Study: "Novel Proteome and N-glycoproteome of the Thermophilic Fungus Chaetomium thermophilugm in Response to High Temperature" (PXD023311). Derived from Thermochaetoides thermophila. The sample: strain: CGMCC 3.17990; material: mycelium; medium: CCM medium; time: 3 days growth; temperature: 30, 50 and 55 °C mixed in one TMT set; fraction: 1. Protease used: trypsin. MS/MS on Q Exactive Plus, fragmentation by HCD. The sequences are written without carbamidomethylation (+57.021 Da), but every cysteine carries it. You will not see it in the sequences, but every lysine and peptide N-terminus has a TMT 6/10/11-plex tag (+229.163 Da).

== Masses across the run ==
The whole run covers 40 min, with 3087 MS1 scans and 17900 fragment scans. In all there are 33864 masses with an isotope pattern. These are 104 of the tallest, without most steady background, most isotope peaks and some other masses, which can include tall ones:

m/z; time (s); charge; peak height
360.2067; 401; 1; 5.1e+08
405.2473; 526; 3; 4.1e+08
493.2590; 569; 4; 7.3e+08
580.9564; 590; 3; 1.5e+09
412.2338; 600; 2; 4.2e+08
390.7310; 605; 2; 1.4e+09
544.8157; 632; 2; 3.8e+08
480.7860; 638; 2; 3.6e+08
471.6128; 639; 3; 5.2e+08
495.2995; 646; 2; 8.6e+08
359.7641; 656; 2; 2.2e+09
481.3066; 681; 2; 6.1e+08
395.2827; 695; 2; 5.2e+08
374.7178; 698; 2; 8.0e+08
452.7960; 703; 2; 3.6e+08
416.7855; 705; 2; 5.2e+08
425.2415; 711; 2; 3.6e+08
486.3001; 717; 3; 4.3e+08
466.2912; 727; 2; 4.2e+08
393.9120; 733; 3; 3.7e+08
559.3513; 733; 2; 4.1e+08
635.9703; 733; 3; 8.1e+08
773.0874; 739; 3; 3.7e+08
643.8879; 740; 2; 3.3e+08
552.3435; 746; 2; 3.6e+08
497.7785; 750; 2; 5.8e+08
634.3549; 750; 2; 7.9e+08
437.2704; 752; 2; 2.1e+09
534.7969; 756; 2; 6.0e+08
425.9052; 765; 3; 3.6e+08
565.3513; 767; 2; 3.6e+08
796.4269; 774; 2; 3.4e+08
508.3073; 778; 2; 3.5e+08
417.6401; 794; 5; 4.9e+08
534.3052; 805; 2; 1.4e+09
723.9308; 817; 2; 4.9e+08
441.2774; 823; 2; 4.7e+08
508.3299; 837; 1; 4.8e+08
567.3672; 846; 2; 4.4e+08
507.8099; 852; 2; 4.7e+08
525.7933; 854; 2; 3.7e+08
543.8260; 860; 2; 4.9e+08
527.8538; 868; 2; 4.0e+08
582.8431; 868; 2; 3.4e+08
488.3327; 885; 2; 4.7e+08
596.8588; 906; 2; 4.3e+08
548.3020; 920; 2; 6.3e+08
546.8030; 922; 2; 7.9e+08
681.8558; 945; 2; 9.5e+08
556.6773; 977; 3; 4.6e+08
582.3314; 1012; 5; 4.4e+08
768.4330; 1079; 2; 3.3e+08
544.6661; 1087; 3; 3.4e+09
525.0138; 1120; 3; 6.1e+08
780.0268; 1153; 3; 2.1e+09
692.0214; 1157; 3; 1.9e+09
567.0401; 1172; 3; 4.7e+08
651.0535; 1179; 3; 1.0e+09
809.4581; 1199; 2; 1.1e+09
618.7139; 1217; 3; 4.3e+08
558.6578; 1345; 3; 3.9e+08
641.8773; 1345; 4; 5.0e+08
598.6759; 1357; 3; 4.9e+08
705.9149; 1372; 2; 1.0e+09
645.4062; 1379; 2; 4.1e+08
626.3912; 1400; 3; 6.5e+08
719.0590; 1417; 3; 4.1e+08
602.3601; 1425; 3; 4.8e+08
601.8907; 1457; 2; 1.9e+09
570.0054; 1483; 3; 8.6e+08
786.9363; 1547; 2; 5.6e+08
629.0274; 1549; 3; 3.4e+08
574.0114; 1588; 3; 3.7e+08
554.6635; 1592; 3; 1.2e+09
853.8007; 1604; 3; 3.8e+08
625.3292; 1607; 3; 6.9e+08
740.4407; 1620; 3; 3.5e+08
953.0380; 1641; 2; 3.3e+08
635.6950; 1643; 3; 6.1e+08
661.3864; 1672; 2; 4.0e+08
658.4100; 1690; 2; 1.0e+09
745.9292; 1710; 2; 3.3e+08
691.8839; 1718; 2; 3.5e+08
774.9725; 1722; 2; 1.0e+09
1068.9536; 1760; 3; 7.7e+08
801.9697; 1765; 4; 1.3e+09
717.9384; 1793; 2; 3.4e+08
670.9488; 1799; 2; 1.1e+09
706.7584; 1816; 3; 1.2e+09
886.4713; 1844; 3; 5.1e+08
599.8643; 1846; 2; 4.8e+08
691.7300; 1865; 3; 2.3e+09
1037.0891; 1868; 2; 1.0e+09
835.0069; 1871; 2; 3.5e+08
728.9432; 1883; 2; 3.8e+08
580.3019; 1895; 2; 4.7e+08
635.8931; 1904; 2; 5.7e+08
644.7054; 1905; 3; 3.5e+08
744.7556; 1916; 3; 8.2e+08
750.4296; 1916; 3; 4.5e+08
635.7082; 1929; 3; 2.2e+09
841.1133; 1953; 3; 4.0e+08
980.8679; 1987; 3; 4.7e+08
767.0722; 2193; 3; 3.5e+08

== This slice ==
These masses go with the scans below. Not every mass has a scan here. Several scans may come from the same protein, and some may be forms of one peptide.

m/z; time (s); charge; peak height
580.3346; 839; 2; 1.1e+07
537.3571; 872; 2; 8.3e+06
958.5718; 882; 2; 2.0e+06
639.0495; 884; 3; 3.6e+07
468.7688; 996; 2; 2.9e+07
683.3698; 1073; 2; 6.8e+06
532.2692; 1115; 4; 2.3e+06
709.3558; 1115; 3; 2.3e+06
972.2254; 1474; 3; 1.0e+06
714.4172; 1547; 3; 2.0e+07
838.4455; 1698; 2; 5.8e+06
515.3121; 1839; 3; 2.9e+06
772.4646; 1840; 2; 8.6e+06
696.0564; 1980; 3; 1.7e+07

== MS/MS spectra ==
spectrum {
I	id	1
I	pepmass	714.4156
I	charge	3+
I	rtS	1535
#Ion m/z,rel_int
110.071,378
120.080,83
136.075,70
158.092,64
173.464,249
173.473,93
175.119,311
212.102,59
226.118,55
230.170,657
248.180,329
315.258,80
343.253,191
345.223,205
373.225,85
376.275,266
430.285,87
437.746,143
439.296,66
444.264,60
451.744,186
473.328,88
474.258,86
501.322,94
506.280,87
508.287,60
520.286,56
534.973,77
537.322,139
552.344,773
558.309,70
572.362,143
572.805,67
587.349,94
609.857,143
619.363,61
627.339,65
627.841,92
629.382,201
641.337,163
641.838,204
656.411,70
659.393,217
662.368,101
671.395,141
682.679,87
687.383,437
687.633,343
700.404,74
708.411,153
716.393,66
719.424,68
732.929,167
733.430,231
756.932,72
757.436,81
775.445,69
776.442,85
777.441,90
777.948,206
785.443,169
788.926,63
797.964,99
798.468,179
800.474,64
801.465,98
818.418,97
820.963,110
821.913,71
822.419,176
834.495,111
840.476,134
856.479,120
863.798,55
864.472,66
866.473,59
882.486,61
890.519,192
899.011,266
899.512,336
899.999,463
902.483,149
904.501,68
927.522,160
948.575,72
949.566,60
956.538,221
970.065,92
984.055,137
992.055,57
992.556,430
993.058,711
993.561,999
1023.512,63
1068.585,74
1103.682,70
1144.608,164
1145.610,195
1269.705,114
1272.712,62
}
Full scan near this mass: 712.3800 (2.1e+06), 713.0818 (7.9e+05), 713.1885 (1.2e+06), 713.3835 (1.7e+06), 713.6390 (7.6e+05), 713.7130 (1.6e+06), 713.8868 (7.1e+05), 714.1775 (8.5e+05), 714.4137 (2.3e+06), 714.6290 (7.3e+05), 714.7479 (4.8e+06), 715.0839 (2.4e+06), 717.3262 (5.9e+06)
Matched peaks:
| m/z | ion |
|---|---|
| 158.092 | y1-NH3 |
| 175.119 | y1 |
| 226.118 | internal-AGP |
| 230.170 | whole tag |
| 315.258 | a1 |
| 343.253 | b1 |
| 345.223 | y3 |
| 430.285 | b2 |
| 473.328 | a3 |
| 501.322 | b3 |
| 537.322 | y7++ |
| 572.362 | b4 |
| 587.349 | y5 |
| 629.382 | b5 |
| 708.411 | y10++ |
| 716.393 | y6 |
| 756.932 | y11++ |
| 757.436 | y11++ isotope |
| 776.442 | y12-H2O++ |
| 777.948 | b11++ |
| 785.443 | y12++ |
| 820.963 | y13++ |
| 834.495 | b12++ |
| 840.476 | b7 |
| 856.479 | y14++ |
| 899.011 | b13++ |
| 899.512 | b13++ isotope |
| 899.999 | y15++ |
| 927.522 | b14++ |
| 984.055 | b15++ |
| 1068.585 | b9 |
Peptide candidates:
#1 LSAAGPNVEKELEGLR 99%
Protein: Ubiquitin carboxyl-terminal hydrolase-like protein (CTHT_0026420, G0S6J3, Chaetomium thermophilum)

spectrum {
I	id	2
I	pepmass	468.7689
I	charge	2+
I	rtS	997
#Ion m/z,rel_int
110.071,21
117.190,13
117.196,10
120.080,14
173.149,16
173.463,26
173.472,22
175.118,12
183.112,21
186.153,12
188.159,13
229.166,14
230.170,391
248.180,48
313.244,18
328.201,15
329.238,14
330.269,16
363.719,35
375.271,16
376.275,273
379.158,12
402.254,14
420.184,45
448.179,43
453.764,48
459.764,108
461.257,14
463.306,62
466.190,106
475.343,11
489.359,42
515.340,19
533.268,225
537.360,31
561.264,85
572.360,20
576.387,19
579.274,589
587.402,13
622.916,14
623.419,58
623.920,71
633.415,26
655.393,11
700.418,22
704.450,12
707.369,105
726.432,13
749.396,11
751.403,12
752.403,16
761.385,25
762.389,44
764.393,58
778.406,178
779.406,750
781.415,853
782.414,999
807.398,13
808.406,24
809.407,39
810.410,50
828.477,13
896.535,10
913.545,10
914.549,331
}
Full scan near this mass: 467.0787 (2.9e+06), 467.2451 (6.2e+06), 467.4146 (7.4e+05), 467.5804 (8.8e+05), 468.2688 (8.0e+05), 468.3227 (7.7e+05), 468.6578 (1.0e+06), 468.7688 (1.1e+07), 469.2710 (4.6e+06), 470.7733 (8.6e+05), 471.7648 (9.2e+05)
Matched peaks: none
Peptide candidates: no peptide assigned

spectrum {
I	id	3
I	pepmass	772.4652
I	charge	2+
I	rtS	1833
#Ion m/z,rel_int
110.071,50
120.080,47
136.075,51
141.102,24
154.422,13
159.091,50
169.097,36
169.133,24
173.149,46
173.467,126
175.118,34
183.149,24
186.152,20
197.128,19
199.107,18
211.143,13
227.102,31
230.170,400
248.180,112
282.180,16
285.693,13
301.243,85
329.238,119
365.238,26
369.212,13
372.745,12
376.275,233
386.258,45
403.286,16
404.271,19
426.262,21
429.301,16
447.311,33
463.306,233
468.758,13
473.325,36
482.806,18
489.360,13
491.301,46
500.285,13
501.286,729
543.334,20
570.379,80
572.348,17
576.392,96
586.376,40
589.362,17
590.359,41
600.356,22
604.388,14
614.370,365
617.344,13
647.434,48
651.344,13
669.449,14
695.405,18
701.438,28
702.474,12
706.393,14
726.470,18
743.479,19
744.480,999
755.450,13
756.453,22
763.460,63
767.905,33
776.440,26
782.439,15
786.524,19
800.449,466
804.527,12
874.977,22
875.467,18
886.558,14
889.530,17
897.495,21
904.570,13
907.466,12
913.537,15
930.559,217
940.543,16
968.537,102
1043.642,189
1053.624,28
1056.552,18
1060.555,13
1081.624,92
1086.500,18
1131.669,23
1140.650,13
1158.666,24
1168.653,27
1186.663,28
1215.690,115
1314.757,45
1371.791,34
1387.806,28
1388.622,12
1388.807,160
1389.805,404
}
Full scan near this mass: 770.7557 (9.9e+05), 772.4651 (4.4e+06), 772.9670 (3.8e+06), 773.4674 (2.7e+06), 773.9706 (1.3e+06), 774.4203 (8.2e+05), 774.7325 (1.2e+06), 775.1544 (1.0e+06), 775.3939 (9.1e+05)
Matched peaks:
| m/z | ion |
|---|---|
| 141.102 | internal-PA-CO |
| 159.091 | immonium W |
| 169.097 | internal-PA |
| 230.170 | whole tag |
| 282.180 | internal-PAI |
| 301.243 | a1 |
| 329.238 | b1 |
| 369.212 | internal-PAIS |
| 372.745 | y5++ |
| 376.275 | y1 |
| 386.258 | b2 |
| 463.306 | y2 |
| 501.286 | b3 |
| 576.392 | y3 |
| 586.376 | a4 |
| 614.370 | b4 |
| 647.434 | y4 |
| 726.470 | y5-H2O |
| 744.480 | y5 |
| 763.460 | p-H2O++ |
| 782.439 | b5-H2O |
| 800.449 | b5 |
| 897.495 | b6 |
| 913.537 | y6-NH3 |
| 930.559 | y6 |
| 940.543 | a7 |
| 968.537 | b7 |
| 1043.642 | y7 |
| 1053.624 | a8 |
| 1081.624 | b8 |
| 1140.650 | y8-H2O |
| 1158.666 | y8 |
| 1168.653 | b9 |
| 1215.690 | y9 |
Peptide candidates:
#1 VGDLWPAISK 99%
Protein: ATP-grasp domain-containing protein (CTHT_0064190, G0SEL7, Chaetomium thermophilum)

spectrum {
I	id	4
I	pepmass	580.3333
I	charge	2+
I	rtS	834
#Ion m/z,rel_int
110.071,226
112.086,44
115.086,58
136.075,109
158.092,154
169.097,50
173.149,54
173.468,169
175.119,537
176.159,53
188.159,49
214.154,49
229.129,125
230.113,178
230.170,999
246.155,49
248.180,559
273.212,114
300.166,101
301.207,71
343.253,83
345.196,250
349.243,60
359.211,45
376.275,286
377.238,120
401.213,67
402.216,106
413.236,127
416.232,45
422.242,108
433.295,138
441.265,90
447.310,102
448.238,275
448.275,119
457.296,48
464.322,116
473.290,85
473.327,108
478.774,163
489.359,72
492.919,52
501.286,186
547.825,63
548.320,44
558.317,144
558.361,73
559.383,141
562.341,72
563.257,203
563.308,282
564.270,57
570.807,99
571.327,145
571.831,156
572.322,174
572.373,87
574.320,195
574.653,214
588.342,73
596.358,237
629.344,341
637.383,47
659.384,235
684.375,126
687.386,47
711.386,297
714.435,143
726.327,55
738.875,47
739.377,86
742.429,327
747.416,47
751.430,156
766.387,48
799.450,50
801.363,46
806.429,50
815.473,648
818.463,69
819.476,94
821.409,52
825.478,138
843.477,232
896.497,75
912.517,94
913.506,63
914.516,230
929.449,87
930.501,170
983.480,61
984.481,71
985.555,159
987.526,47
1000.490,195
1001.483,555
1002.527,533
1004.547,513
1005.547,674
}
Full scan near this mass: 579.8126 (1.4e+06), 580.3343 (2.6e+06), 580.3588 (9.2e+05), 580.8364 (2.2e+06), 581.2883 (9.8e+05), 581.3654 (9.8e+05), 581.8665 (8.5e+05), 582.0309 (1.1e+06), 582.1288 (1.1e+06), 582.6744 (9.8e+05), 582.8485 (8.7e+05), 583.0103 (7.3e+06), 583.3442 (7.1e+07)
Matched peaks:
| m/z | ion |
|---|---|
| 112.086 | immonium R-NH3 |
| 158.092 | y1-NH3 |
| 175.119 | y1 |
| 229.129 | y2-NH3 |
| 230.170 | whole tag |
| 246.155 | y2 |
| 300.166 | y3-NH3 |
| 345.196 | b1 |
| 401.213 | y4-NH3 |
| 402.216 | b2 |
| 473.290 | a3 |
| 501.286 | b3 |
| 571.327 | p-H2O++ |
| 571.831 | p-H2O++ isotope |
| 572.322 | b4 |
| 588.342 | y6 |
| 629.344 | b5 |
| 659.384 | y7 |
| 714.435 | a6 |
| 742.429 | b6 |
| 815.473 | y9 |
| 843.477 | b7 |
| 896.497 | b8-H2O |
| 914.516 | b8 |
| 985.555 | b9 |
Peptide candidates:
#1 N[Deamidated]GVAGITAAR 99%
Protein: Long-chain fatty acid CoA ligase-like protein (CTHT_0008560, G0S032, Chaetomium thermophilum)

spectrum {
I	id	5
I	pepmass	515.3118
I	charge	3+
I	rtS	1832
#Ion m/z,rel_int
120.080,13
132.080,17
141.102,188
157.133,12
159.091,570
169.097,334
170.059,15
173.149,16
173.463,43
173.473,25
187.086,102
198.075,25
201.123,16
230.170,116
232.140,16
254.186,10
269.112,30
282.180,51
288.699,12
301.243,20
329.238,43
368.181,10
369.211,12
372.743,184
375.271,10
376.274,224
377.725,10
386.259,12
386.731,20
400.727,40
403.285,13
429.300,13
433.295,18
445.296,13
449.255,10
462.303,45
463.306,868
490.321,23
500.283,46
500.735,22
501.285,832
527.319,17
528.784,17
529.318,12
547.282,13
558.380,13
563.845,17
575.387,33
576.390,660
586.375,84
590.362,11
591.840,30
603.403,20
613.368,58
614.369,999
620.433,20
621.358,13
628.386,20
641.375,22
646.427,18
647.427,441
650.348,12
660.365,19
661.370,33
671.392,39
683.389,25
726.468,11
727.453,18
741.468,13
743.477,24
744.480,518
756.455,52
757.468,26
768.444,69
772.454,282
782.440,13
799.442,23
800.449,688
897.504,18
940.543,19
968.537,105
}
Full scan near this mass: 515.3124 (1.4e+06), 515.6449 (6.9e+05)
The same neutral mass as scan 3, in a different charge state and at about the same time. The peaks in common include that scan's b6, b7, y1, y2, y3, y4, y5 and y5++.
Matched peaks:
| m/z | ion |
|---|---|
| 141.102 | internal-PA-CO |
| 159.091 | immonium W |
| 169.097 | internal-PA |
| 201.123 | internal-IS |
| 230.170 | whole tag |
| 282.180 | internal-PAI |
| 288.699 | y3++ |
| 301.243 | a1 |
| 329.238 | b1 |
| 369.211 | internal-PAIS |
| 372.743 | y5++ |
| 376.274 | y1 |
| 386.259 | b2 |
| 445.296 | y2-H2O |
| 463.306 | y2 |
| 501.285 | b3 |
| 558.380 | y3-H2O |
| 576.390 | y3 |
| 586.375 | a4 |
| 614.369 | b4 |
| 647.427 | y4 |
| 726.468 | y5-H2O |
| 727.453 | y5-NH3 |
| 744.480 | y5 |
| 772.454 | a5 |
| 782.440 | b5-H2O |
| 800.449 | b5 |
| 897.504 | b6 |
| 940.543 | a7 |
| 968.537 | b7 |
Peptide candidates:
#1 VGDLWPAISK 99%
Protein: ATP-grasp domain-containing protein (CTHT_0064190, G0SEL7, Chaetomium thermophilum)

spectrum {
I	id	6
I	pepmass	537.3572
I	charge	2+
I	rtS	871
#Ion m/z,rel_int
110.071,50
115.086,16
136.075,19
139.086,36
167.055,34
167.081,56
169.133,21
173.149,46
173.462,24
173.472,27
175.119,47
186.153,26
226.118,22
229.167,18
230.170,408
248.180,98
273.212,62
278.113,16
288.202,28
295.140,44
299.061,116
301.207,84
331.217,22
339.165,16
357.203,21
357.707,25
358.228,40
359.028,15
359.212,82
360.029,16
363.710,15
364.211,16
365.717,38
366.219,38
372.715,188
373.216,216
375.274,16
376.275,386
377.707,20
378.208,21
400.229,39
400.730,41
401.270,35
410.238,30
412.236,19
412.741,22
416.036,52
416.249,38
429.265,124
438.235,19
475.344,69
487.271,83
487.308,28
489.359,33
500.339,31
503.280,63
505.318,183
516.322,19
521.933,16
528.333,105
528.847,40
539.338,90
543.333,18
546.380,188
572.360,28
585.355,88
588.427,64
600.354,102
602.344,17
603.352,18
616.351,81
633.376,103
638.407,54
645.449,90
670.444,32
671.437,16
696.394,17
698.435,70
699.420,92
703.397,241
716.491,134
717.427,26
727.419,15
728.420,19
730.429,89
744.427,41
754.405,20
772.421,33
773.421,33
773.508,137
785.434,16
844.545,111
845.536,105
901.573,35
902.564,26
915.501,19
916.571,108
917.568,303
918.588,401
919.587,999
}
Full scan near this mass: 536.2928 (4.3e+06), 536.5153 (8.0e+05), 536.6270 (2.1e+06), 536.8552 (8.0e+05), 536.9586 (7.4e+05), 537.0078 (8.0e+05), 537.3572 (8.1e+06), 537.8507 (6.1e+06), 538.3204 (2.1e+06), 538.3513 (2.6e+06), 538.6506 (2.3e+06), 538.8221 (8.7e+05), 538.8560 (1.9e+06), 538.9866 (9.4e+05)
Matched peaks:
| m/z | ion |
|---|---|
| 230.170 | whole tag |
| 273.212 | a1 |
| 301.207 | b1 |
| 358.228 | b2 |
| 376.275 | y1 |
| 401.270 | a3 |
| 429.265 | b3 |
| 489.359 | y2 |
| 500.339 | a4 |
| 528.333 | b4 |
| 528.847 | p-NH3++ |
| 546.380 | y3 |
| 585.355 | b5 |
| 645.449 | y4 |
| 670.444 | a6 |
| 698.435 | b6 |
| 716.491 | y5 |
| 773.508 | y6 |
Peptide candidates:
#1 AGAVGIK 99%
Protein: DUF2264 domain-containing protein (CTHT_0028140, G0S7H3, Chaetomium thermophilum)

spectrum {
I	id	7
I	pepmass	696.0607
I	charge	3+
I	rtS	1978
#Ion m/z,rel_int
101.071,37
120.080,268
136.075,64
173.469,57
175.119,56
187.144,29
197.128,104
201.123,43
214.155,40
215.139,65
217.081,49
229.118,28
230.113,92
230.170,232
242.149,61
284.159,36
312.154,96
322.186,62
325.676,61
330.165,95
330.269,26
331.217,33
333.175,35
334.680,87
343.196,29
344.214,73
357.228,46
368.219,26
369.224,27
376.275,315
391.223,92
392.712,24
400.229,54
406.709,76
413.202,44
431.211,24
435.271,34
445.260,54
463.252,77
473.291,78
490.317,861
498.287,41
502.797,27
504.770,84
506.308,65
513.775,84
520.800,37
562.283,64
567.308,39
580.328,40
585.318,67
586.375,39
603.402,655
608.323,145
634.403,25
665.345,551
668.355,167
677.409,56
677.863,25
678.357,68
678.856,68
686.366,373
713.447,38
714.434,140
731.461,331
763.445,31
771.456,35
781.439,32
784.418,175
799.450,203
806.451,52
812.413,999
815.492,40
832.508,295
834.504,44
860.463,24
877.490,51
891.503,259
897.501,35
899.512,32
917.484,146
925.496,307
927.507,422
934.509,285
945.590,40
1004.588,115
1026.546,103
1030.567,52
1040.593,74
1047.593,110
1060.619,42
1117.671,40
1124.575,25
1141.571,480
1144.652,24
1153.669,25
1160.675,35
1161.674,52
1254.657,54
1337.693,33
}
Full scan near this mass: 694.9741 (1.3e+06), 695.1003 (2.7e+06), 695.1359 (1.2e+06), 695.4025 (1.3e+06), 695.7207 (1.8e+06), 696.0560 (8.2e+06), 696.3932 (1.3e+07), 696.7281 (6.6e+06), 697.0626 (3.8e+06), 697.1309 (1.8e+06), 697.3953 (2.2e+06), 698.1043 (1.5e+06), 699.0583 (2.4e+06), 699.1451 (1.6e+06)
Matched peaks:
| m/z | ion |
|---|---|
| 101.071 | immonium Q |
| 120.080 | immonium F |
| 136.075 | immonium Y |
| 187.144 | internal-LT-CO |
| 197.128 | internal-LT-H2O |
| 201.123 | internal-DL-CO |
| 214.155 | internal-QL-CO |
| 215.139 | internal-LT |
| 217.081 | internal-TD |
| 229.118 | internal-DL |
| 230.113 | internal-TQ |
| 230.170 | whole tag |
| 242.149 | internal-QL |
| 312.154 | internal-LTD-H2O |
| 330.165 | internal-LTD |
| 331.217 | b1 |
| 343.196 | internal-LTQ |
| 376.275 | y1 |
| 431.211 | internal-TDLT |
| 445.260 | b3 |
| 490.317 | y2 |
| 580.328 | a4 |
| 586.375 | y3-NH3 |
| 603.402 | y3 |
| 608.323 | b4 |
| 665.345 | b5 |
| 713.447 | y4-H2O |
| 714.434 | y4-NH3 |
| 731.461 | y4 |
| 784.418 | a6 |
| 812.413 | b6 |
| 832.508 | y5 |
| 897.501 | a7 |
| 925.496 | b7 |
| 945.590 | y6 |
| 1026.546 | b8 |
| 1060.619 | y7 |
| 1141.571 | b9 |
| 1161.674 | y8 |
| 1254.657 | b10 |
| 1337.693 | b11-H2O |
Peptide candidates:
#1 TGGYGFLTDLTQLNK 90%
Protein: Alpha-1,4 glucan phosphorylase (CTHT_0039120, G0S3W5, Chaetomium thermophilum)

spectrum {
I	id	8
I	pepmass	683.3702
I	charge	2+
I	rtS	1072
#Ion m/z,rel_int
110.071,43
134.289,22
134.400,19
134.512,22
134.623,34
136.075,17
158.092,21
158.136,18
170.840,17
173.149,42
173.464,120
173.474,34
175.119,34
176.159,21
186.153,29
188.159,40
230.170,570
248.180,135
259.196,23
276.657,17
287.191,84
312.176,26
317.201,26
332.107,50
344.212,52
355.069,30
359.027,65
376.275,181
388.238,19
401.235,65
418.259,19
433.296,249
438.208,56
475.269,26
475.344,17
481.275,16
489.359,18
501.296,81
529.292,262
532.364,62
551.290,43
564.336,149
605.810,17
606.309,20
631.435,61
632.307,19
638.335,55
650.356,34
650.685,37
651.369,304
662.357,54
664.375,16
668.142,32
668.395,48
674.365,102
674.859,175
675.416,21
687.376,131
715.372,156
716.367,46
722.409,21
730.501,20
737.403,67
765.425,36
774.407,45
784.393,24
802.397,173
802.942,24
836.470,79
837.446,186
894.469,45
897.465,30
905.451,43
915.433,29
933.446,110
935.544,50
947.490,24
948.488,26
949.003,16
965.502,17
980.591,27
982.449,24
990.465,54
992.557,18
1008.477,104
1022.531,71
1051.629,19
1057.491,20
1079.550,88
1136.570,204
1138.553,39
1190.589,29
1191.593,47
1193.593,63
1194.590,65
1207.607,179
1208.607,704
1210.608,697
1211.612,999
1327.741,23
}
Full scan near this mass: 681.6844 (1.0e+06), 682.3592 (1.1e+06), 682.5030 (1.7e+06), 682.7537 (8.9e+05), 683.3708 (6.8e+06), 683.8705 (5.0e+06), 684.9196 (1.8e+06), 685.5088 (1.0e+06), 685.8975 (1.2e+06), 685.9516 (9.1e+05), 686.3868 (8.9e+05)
Matched peaks:
| m/z | ion |
|---|---|
| 230.170 | whole tag |
| 259.196 | a1 |
| 287.191 | b1 |
| 344.212 | b2 |
| 376.275 | y1 |
| 401.235 | b3 |
| 433.296 | y2 |
| 501.296 | a4 |
| 529.292 | b4 |
| 564.336 | y3 |
| 651.369 | y4 |
| 674.365 | p-H2O++ |
| 674.859 | p-NH3++ |
| 687.376 | a5 |
| 715.372 | b5 |
| 774.407 | a6 |
| 784.393 | b6-H2O |
| 802.397 | b6 |
| 837.446 | y5 |
| 905.451 | a7 |
| 915.433 | b7-H2O |
| 933.446 | b7 |
| 947.490 | y6-H2O |
| 948.488 | y6-H2O isotope |
| 965.502 | y6 |
| 990.465 | b8 |
| 1022.531 | y7 |
| 1079.550 | y8 |
Peptide candidates:
#1 GGGQWSMGK 99%
Protein: Fumarylacetoacetase-like C-terminal domain-containing protein (CTHT_0057330, G0SCI3, Chaetomium thermophilum)

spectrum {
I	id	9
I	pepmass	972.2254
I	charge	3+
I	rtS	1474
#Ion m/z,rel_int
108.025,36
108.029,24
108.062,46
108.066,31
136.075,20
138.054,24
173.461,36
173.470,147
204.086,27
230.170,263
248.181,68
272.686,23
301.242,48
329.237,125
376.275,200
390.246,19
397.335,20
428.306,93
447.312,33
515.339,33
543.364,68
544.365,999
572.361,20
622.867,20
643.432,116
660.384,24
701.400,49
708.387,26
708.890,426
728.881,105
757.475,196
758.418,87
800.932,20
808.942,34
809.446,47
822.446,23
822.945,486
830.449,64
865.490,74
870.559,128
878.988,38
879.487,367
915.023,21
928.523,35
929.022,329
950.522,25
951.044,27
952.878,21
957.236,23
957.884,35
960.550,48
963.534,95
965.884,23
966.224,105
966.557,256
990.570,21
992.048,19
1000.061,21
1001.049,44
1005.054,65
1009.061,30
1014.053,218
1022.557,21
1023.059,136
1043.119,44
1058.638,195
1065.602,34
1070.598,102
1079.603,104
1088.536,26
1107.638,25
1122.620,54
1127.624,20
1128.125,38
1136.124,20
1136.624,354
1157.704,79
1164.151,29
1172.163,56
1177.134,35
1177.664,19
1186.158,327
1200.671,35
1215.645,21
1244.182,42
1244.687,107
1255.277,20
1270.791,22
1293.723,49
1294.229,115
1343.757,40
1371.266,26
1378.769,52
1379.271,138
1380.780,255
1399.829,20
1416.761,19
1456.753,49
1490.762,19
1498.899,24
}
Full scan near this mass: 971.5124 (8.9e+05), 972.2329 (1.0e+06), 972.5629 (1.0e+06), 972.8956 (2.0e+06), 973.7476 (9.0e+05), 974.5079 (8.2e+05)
Matched peaks:
| m/z | ion |
|---|---|
| 230.170 | whole tag |
| 272.686 | y3++ |
| 301.242 | a1 |
| 329.237 | b1 |
| 376.275 | y1 |
| 428.306 | b2 |
| 447.312 | y2 |
| 515.339 | b3 |
| 544.365 | y3 |
| 572.361 | b4 |
| 622.867 | b8++ |
| 643.432 | y4 |
| 701.400 | b5 |
| 708.890 | b10++ |
| 757.475 | y5 |
| 758.418 | b11++ |
| 822.945 | b12++ |
| 830.449 | b6 |
| 870.559 | y6 |
| 879.487 | b13++ |
| 929.022 | b14++ |
| 963.534 | b15-H2O++ |
| 966.224 | p-H2O+++ |
| 966.557 | p-NH3+++ |
| 1014.053 | b16-H2O++ |
| 1023.059 | b16++ |
| 1043.119 | y16++ |
| 1058.638 | y8 |
| 1070.598 | b17-H2O++ |
| 1079.603 | b17++ |
| 1107.638 | y17++ |
| 1127.624 | b18-H2O++ |
| 1128.125 | b18-H2O++ isotope |
| 1136.624 | b18++ |
| 1157.704 | y9 |
| 1172.163 | y18++ |
| 1186.158 | b19++ |
| 1200.671 | y19++ |
| 1244.182 | y20++ |
| 1244.687 | y20++ isotope |
| 1270.791 | y10 |
| 1293.723 | y21++ |
| 1294.229 | y21++ isotope |
| 1399.829 | y11 |
| 1416.761 | b10 |
| 1498.899 | y12 |
Peptide candidates:
#1 VVSGEEGKGDVEIVSTLNVPAK 99%
Protein: Elongator complex protein 2 (CTHT_0062040, G0SE12, Chaetomium thermophilum)

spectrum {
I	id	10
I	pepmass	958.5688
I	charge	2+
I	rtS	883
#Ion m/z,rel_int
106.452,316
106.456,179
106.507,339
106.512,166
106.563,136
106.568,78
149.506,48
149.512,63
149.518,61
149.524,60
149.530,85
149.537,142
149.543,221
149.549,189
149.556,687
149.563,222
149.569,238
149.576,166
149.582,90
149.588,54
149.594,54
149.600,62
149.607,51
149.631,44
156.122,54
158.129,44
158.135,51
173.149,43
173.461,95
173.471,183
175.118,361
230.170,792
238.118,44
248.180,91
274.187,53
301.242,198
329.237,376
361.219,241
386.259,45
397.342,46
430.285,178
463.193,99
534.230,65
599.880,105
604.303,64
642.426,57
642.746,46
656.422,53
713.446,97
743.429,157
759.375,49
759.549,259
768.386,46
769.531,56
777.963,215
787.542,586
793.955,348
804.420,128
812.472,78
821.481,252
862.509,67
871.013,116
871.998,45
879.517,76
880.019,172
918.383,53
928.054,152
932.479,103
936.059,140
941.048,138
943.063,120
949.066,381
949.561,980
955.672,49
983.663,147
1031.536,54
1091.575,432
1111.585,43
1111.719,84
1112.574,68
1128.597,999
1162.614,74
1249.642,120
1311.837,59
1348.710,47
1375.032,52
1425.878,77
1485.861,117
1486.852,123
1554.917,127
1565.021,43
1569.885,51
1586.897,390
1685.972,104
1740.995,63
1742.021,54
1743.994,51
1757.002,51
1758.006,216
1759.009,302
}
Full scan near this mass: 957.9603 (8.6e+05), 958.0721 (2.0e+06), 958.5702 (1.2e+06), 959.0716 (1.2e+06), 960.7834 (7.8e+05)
Matched peaks:
| m/z | ion |
|---|---|
| 175.118 | y1 |
| 230.170 | whole tag |
| 274.187 | y2 |
| 301.242 | a1 |
| 329.237 | b1 |
| 361.219 | y3 |
| 430.285 | b2 |
| 599.880 | b7++ |
| 604.303 | y5 |
| 656.422 | b8++ |
| 713.446 | b9++ |
| 743.429 | y11++ |
| 759.549 | a3 |
| 769.531 | b3-H2O |
| 777.963 | b10++ |
| 787.542 | b3 |
| 793.955 | y12++ |
| 804.420 | y7 |
| 812.472 | b11-H2O++ |
| 821.481 | b11++ |
| 862.509 | b12-NH3++ |
| 871.013 | b12++ |
| 932.479 | y8 |
| 949.066 | p-H2O++ |
| 949.561 | p-NH3++ |
| 955.672 | a5 |
| 983.663 | b5 |
| 1031.536 | y9 |
| 1111.719 | b6 |
| 1128.597 | y10 |
| 1311.837 | b8 |
| 1425.878 | b9 |
| 1485.861 | y11 |
| 1486.852 | y11 isotope |
| 1554.917 | b10 |
| 1569.885 | y12-NH3 |
| 1586.897 | y12 |
Peptide candidates:
#1 VTKPVQSINESVR isolated at M+1 99%
Protein: Large ribosomal subunit protein mL43 (CTHT_0025660, G0S614, Chaetomium thermophilum)

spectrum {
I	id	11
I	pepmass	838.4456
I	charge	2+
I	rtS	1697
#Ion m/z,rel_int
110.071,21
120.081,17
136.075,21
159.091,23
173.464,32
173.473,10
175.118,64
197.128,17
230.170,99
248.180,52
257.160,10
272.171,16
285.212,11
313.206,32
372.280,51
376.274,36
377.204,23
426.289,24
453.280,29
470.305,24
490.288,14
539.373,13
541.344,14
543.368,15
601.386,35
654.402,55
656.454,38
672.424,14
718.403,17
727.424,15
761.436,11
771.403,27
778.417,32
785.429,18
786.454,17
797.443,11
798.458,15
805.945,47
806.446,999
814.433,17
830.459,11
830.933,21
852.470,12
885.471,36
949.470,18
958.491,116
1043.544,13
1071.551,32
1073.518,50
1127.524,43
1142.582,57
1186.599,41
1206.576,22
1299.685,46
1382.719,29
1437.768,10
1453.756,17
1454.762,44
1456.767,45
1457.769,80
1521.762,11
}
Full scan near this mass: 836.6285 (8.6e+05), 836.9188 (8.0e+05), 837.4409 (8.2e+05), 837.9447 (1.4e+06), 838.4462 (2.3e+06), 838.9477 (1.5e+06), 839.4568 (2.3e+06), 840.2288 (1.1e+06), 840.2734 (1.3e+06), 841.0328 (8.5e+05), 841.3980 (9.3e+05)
Matched peaks:
| m/z | ion |
|---|---|
| 159.091 | immonium W |
| 175.118 | y1 |
| 230.170 | whole tag |
| 257.160 | y2-NH3 |
| 377.204 | b1 |
| 426.289 | b2-CH4SO |
| 453.280 | y4-NH3 |
| 470.305 | y4 |
| 490.288 | b2 |
| 539.373 | b3-CH4SO |
| 541.344 | y5 |
| 654.402 | b4-CH4SO |
| 718.403 | b4 |
| 727.424 | y6 |
| 798.458 | y7 |
| 806.446 | p-CH4SO++ |
| 814.433 | b5-CH4SO |
| 885.471 | b6-CH4SO |
| 949.470 | b6 |
| 958.491 | y8 |
| 1071.551 | b7-CH4SO |
| 1073.518 | y9 |
| 1142.582 | b8-CH4SO |
| 1186.599 | y10 |
| 1206.576 | b8 |
| 1299.685 | y11 |
| 1437.768 | b11-CH4SO |
Peptide candidates:
#1 M[Oxidation]ILDCAWAPVVR 99%
Protein: Elongator complex protein 2 (CTHT_0062040, G0SE12, Chaetomium thermophilum)

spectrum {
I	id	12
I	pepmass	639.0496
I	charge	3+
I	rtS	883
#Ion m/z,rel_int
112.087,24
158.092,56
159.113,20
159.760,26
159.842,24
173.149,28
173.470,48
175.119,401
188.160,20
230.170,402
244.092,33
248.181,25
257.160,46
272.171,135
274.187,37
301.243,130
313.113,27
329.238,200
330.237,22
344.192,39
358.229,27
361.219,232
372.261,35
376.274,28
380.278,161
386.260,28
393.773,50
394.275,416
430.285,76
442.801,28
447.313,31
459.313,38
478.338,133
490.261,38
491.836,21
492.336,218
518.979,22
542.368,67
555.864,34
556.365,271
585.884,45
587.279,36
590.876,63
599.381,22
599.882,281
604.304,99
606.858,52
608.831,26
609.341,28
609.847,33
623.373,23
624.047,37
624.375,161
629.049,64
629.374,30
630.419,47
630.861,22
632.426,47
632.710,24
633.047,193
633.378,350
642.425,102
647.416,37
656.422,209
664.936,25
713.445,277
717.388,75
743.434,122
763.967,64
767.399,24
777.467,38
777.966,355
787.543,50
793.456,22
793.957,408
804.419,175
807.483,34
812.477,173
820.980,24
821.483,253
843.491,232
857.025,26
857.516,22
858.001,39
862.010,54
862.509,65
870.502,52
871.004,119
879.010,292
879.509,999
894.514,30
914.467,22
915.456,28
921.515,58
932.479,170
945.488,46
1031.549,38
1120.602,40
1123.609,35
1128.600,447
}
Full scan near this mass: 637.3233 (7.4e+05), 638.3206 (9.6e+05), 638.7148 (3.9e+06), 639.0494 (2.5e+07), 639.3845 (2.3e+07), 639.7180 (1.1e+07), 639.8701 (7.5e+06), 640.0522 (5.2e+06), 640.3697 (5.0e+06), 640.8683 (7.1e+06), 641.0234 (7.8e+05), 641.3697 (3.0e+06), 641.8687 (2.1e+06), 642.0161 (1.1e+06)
Matched peaks:
| m/z | ion |
|---|---|
| 112.087 | immonium R-NH3 |
| 158.092 | y1-NH3 |
| 175.119 | y1 |
| 230.170 | whole tag |
| 244.092 | internal-NE |
| 257.160 | y2-NH3 |
| 274.187 | y2 |
| 301.243 | a1 |
| 329.238 | b1 |
| 344.192 | y3-NH3 |
| 361.219 | y3 |
| 394.275 | b3++ |
| 430.285 | b2 |
| 442.801 | b4++ |
| 459.313 | internal-TK |
| 490.261 | y4 |
| 492.336 | b5++ |
| 556.365 | b6++ |
| 587.279 | y5-NH3 |
| 590.876 | b7-H2O++ |
| 599.882 | b7++ |
| 604.304 | y5 |
| 633.047 | p-H2O+++ |
| 633.378 | p-NH3+++ |
| 647.416 | b8-H2O++ |
| 656.422 | b8++ |
| 713.445 | b9++ |
| 717.388 | y6 |
| 743.434 | y11++ |
| 777.966 | b10++ |
| 787.543 | b3 |
| 793.957 | y12++ |
| 804.419 | y7 |
| 812.477 | b11-H2O++ |
| 821.483 | b11++ |
| 862.010 | b12-H2O++ |
| 862.509 | b12-NH3++ |
| 914.467 | y8-H2O |
| 915.456 | y8-NH3 |
| 932.479 | y8 |
| 1031.549 | y9 |
| 1128.600 | y10 |
Peptide candidates:
#1 VTKPVQSINESVR 99%
Protein: Large ribosomal subunit protein mL43 (CTHT_0025660, G0S614, Chaetomium thermophilum)

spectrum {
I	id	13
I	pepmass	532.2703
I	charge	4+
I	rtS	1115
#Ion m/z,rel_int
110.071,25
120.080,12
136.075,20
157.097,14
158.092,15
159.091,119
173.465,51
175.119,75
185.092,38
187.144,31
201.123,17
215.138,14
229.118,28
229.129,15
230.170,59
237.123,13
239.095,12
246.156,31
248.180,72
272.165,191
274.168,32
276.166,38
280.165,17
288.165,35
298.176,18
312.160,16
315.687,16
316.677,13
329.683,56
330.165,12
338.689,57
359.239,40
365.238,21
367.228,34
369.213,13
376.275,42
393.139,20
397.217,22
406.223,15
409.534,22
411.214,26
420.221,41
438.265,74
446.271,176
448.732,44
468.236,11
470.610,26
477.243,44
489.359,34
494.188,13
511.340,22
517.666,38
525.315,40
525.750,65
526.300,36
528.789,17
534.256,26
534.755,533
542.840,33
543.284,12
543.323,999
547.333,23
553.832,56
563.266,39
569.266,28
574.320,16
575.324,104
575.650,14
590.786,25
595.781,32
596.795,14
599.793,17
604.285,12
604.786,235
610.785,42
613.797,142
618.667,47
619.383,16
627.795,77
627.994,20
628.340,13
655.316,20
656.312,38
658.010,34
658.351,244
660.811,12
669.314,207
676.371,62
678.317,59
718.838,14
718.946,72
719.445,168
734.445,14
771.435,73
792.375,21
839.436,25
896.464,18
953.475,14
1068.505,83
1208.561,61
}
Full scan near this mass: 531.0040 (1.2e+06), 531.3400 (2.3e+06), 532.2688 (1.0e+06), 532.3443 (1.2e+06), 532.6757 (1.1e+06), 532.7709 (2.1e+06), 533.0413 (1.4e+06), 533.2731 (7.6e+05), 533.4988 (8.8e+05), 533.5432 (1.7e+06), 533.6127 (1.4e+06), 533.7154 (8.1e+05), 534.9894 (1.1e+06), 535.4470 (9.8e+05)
Matched peaks:
| m/z | ion |
|---|---|
| 110.071 | immonium H |
| 136.075 | immonium Y |
| 157.097 | internal-PS-CO |
| 158.092 | y1-NH3 |
| 159.091 | immonium W |
| 175.119 | y1 |
| 185.092 | internal-PS |
| 187.144 | internal-TL-CO |
| 201.123 | internal-SL |
| 215.138 | internal-TL |
| 229.118 | internal-LD |
| 229.129 | y2-NH3 |
| 230.170 | whole tag |
| 246.156 | y2 |
| 272.165 | y5++ |
| 280.165 | internal-PSL-H2O |
| 288.165 | b3++ |
| 298.176 | internal-PSL |
| 329.683 | y6++ |
| 330.165 | internal-TLD |
| 338.689 | b4++ |
| 359.239 | y3 |
| 367.228 | b1 |
| 369.213 | internal-PSLA |
| 393.139 | internal-YGGD |
| 411.214 | b5-H2O++ |
| 420.221 | b5++ |
| 438.265 | b2 |
| 446.271 | y4 |
| 448.732 | b6++ |
| 468.236 | b7-H2O++ |
| 477.243 | b7++ |
| 525.315 | y5-H2O |
| 525.750 | b8-H2O++ |
| 526.300 | y5-NH3 |
| 534.755 | b8++ |
| 543.323 | y5 |
| 547.333 | a3 |
| 575.324 | b3 |
| 627.795 | b9++ |
| 658.351 | y6 |
| 669.314 | b10-H2O++ |
| 676.371 | b4 |
| 678.317 | b10++ |
| 771.435 | y7 |
| 792.375 | b12++ |
| 839.436 | b5 |
| 896.464 | b6 |
| 953.475 | b7 |
| 1068.505 | b8 |
Peptide candidates:
#1 HAHTYGGDWTLDPSLAR 99%
Protein: Alpha-1,4 glucan phosphorylase (CTHT_0039120, G0S3W5, Chaetomium thermophilum)

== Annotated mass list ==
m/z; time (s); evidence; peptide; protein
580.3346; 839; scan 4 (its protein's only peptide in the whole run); N[Deamidated]GVAGITAAR; Long-chain fatty acid CoA ligase-like protein (G0S032) (rests on one peptide)
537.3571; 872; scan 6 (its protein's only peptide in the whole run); AGAVGIK; DUF2264 domain-containing protein (G0S7H3) (rests on one peptide)
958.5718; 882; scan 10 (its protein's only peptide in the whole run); VTKPVQSINESVR isolated at M+1; Large ribosomal subunit protein mL43 (G0S614) (rests on one peptide)
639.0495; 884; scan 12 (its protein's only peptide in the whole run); VTKPVQSINESVR; Large ribosomal subunit protein mL43 (G0S614) (rests on one peptide)
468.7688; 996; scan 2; no label; -
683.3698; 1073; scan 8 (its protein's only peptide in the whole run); GGGQWSMGK; Fumarylacetoacetase-like C-terminal domain-containing protein (G0SCI3) (rests on one peptide)
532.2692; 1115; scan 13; HAHTYGGDWTLDPSLAR; Alpha-1,4 glucan phosphorylase (G0S3W5)
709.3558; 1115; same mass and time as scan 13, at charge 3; HAHTYGGDWTLDPSLAR; Alpha-1,4 glucan phosphorylase (G0S3W5)
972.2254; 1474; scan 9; VVSGEEGKGDVEIVSTLNVPAK; Elongator complex protein 2 (G0SE12)
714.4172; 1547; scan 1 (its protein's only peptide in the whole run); LSAAGPNVEKELEGLR; Ubiquitin carboxyl-terminal hydrolase-like protein (G0S6J3) (rests on one peptide)
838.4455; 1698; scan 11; M[Oxidation]ILDCAWAPVVR; Elongator complex protein 2 (G0SE12)
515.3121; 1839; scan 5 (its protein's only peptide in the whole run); VGDLWPAISK; ATP-grasp domain-containing protein (G0SEL7) (rests on one peptide)
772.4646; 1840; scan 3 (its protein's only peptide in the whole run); VGDLWPAISK; ATP-grasp domain-containing protein (G0SEL7) (rests on one peptide)
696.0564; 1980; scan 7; TGGYGFLTDLTQLNK; Alpha-1,4 glucan phosphorylase (G0S3W5)

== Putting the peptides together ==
- Scans 7 and 13: 2 peptides of Alpha-1,4 glucan phosphorylase (CTHT_0039120, G0S3W5, Chaetomium thermophilum). These scans cover residues 556-570 and 776-792 of its 885 residues.
- Scans 9 and 11: 2 peptides of Elongator complex protein 2 (CTHT_0062040, G0SE12, Chaetomium thermophilum). These scans cover residues 709-720 and 797-818 of its 858 residues.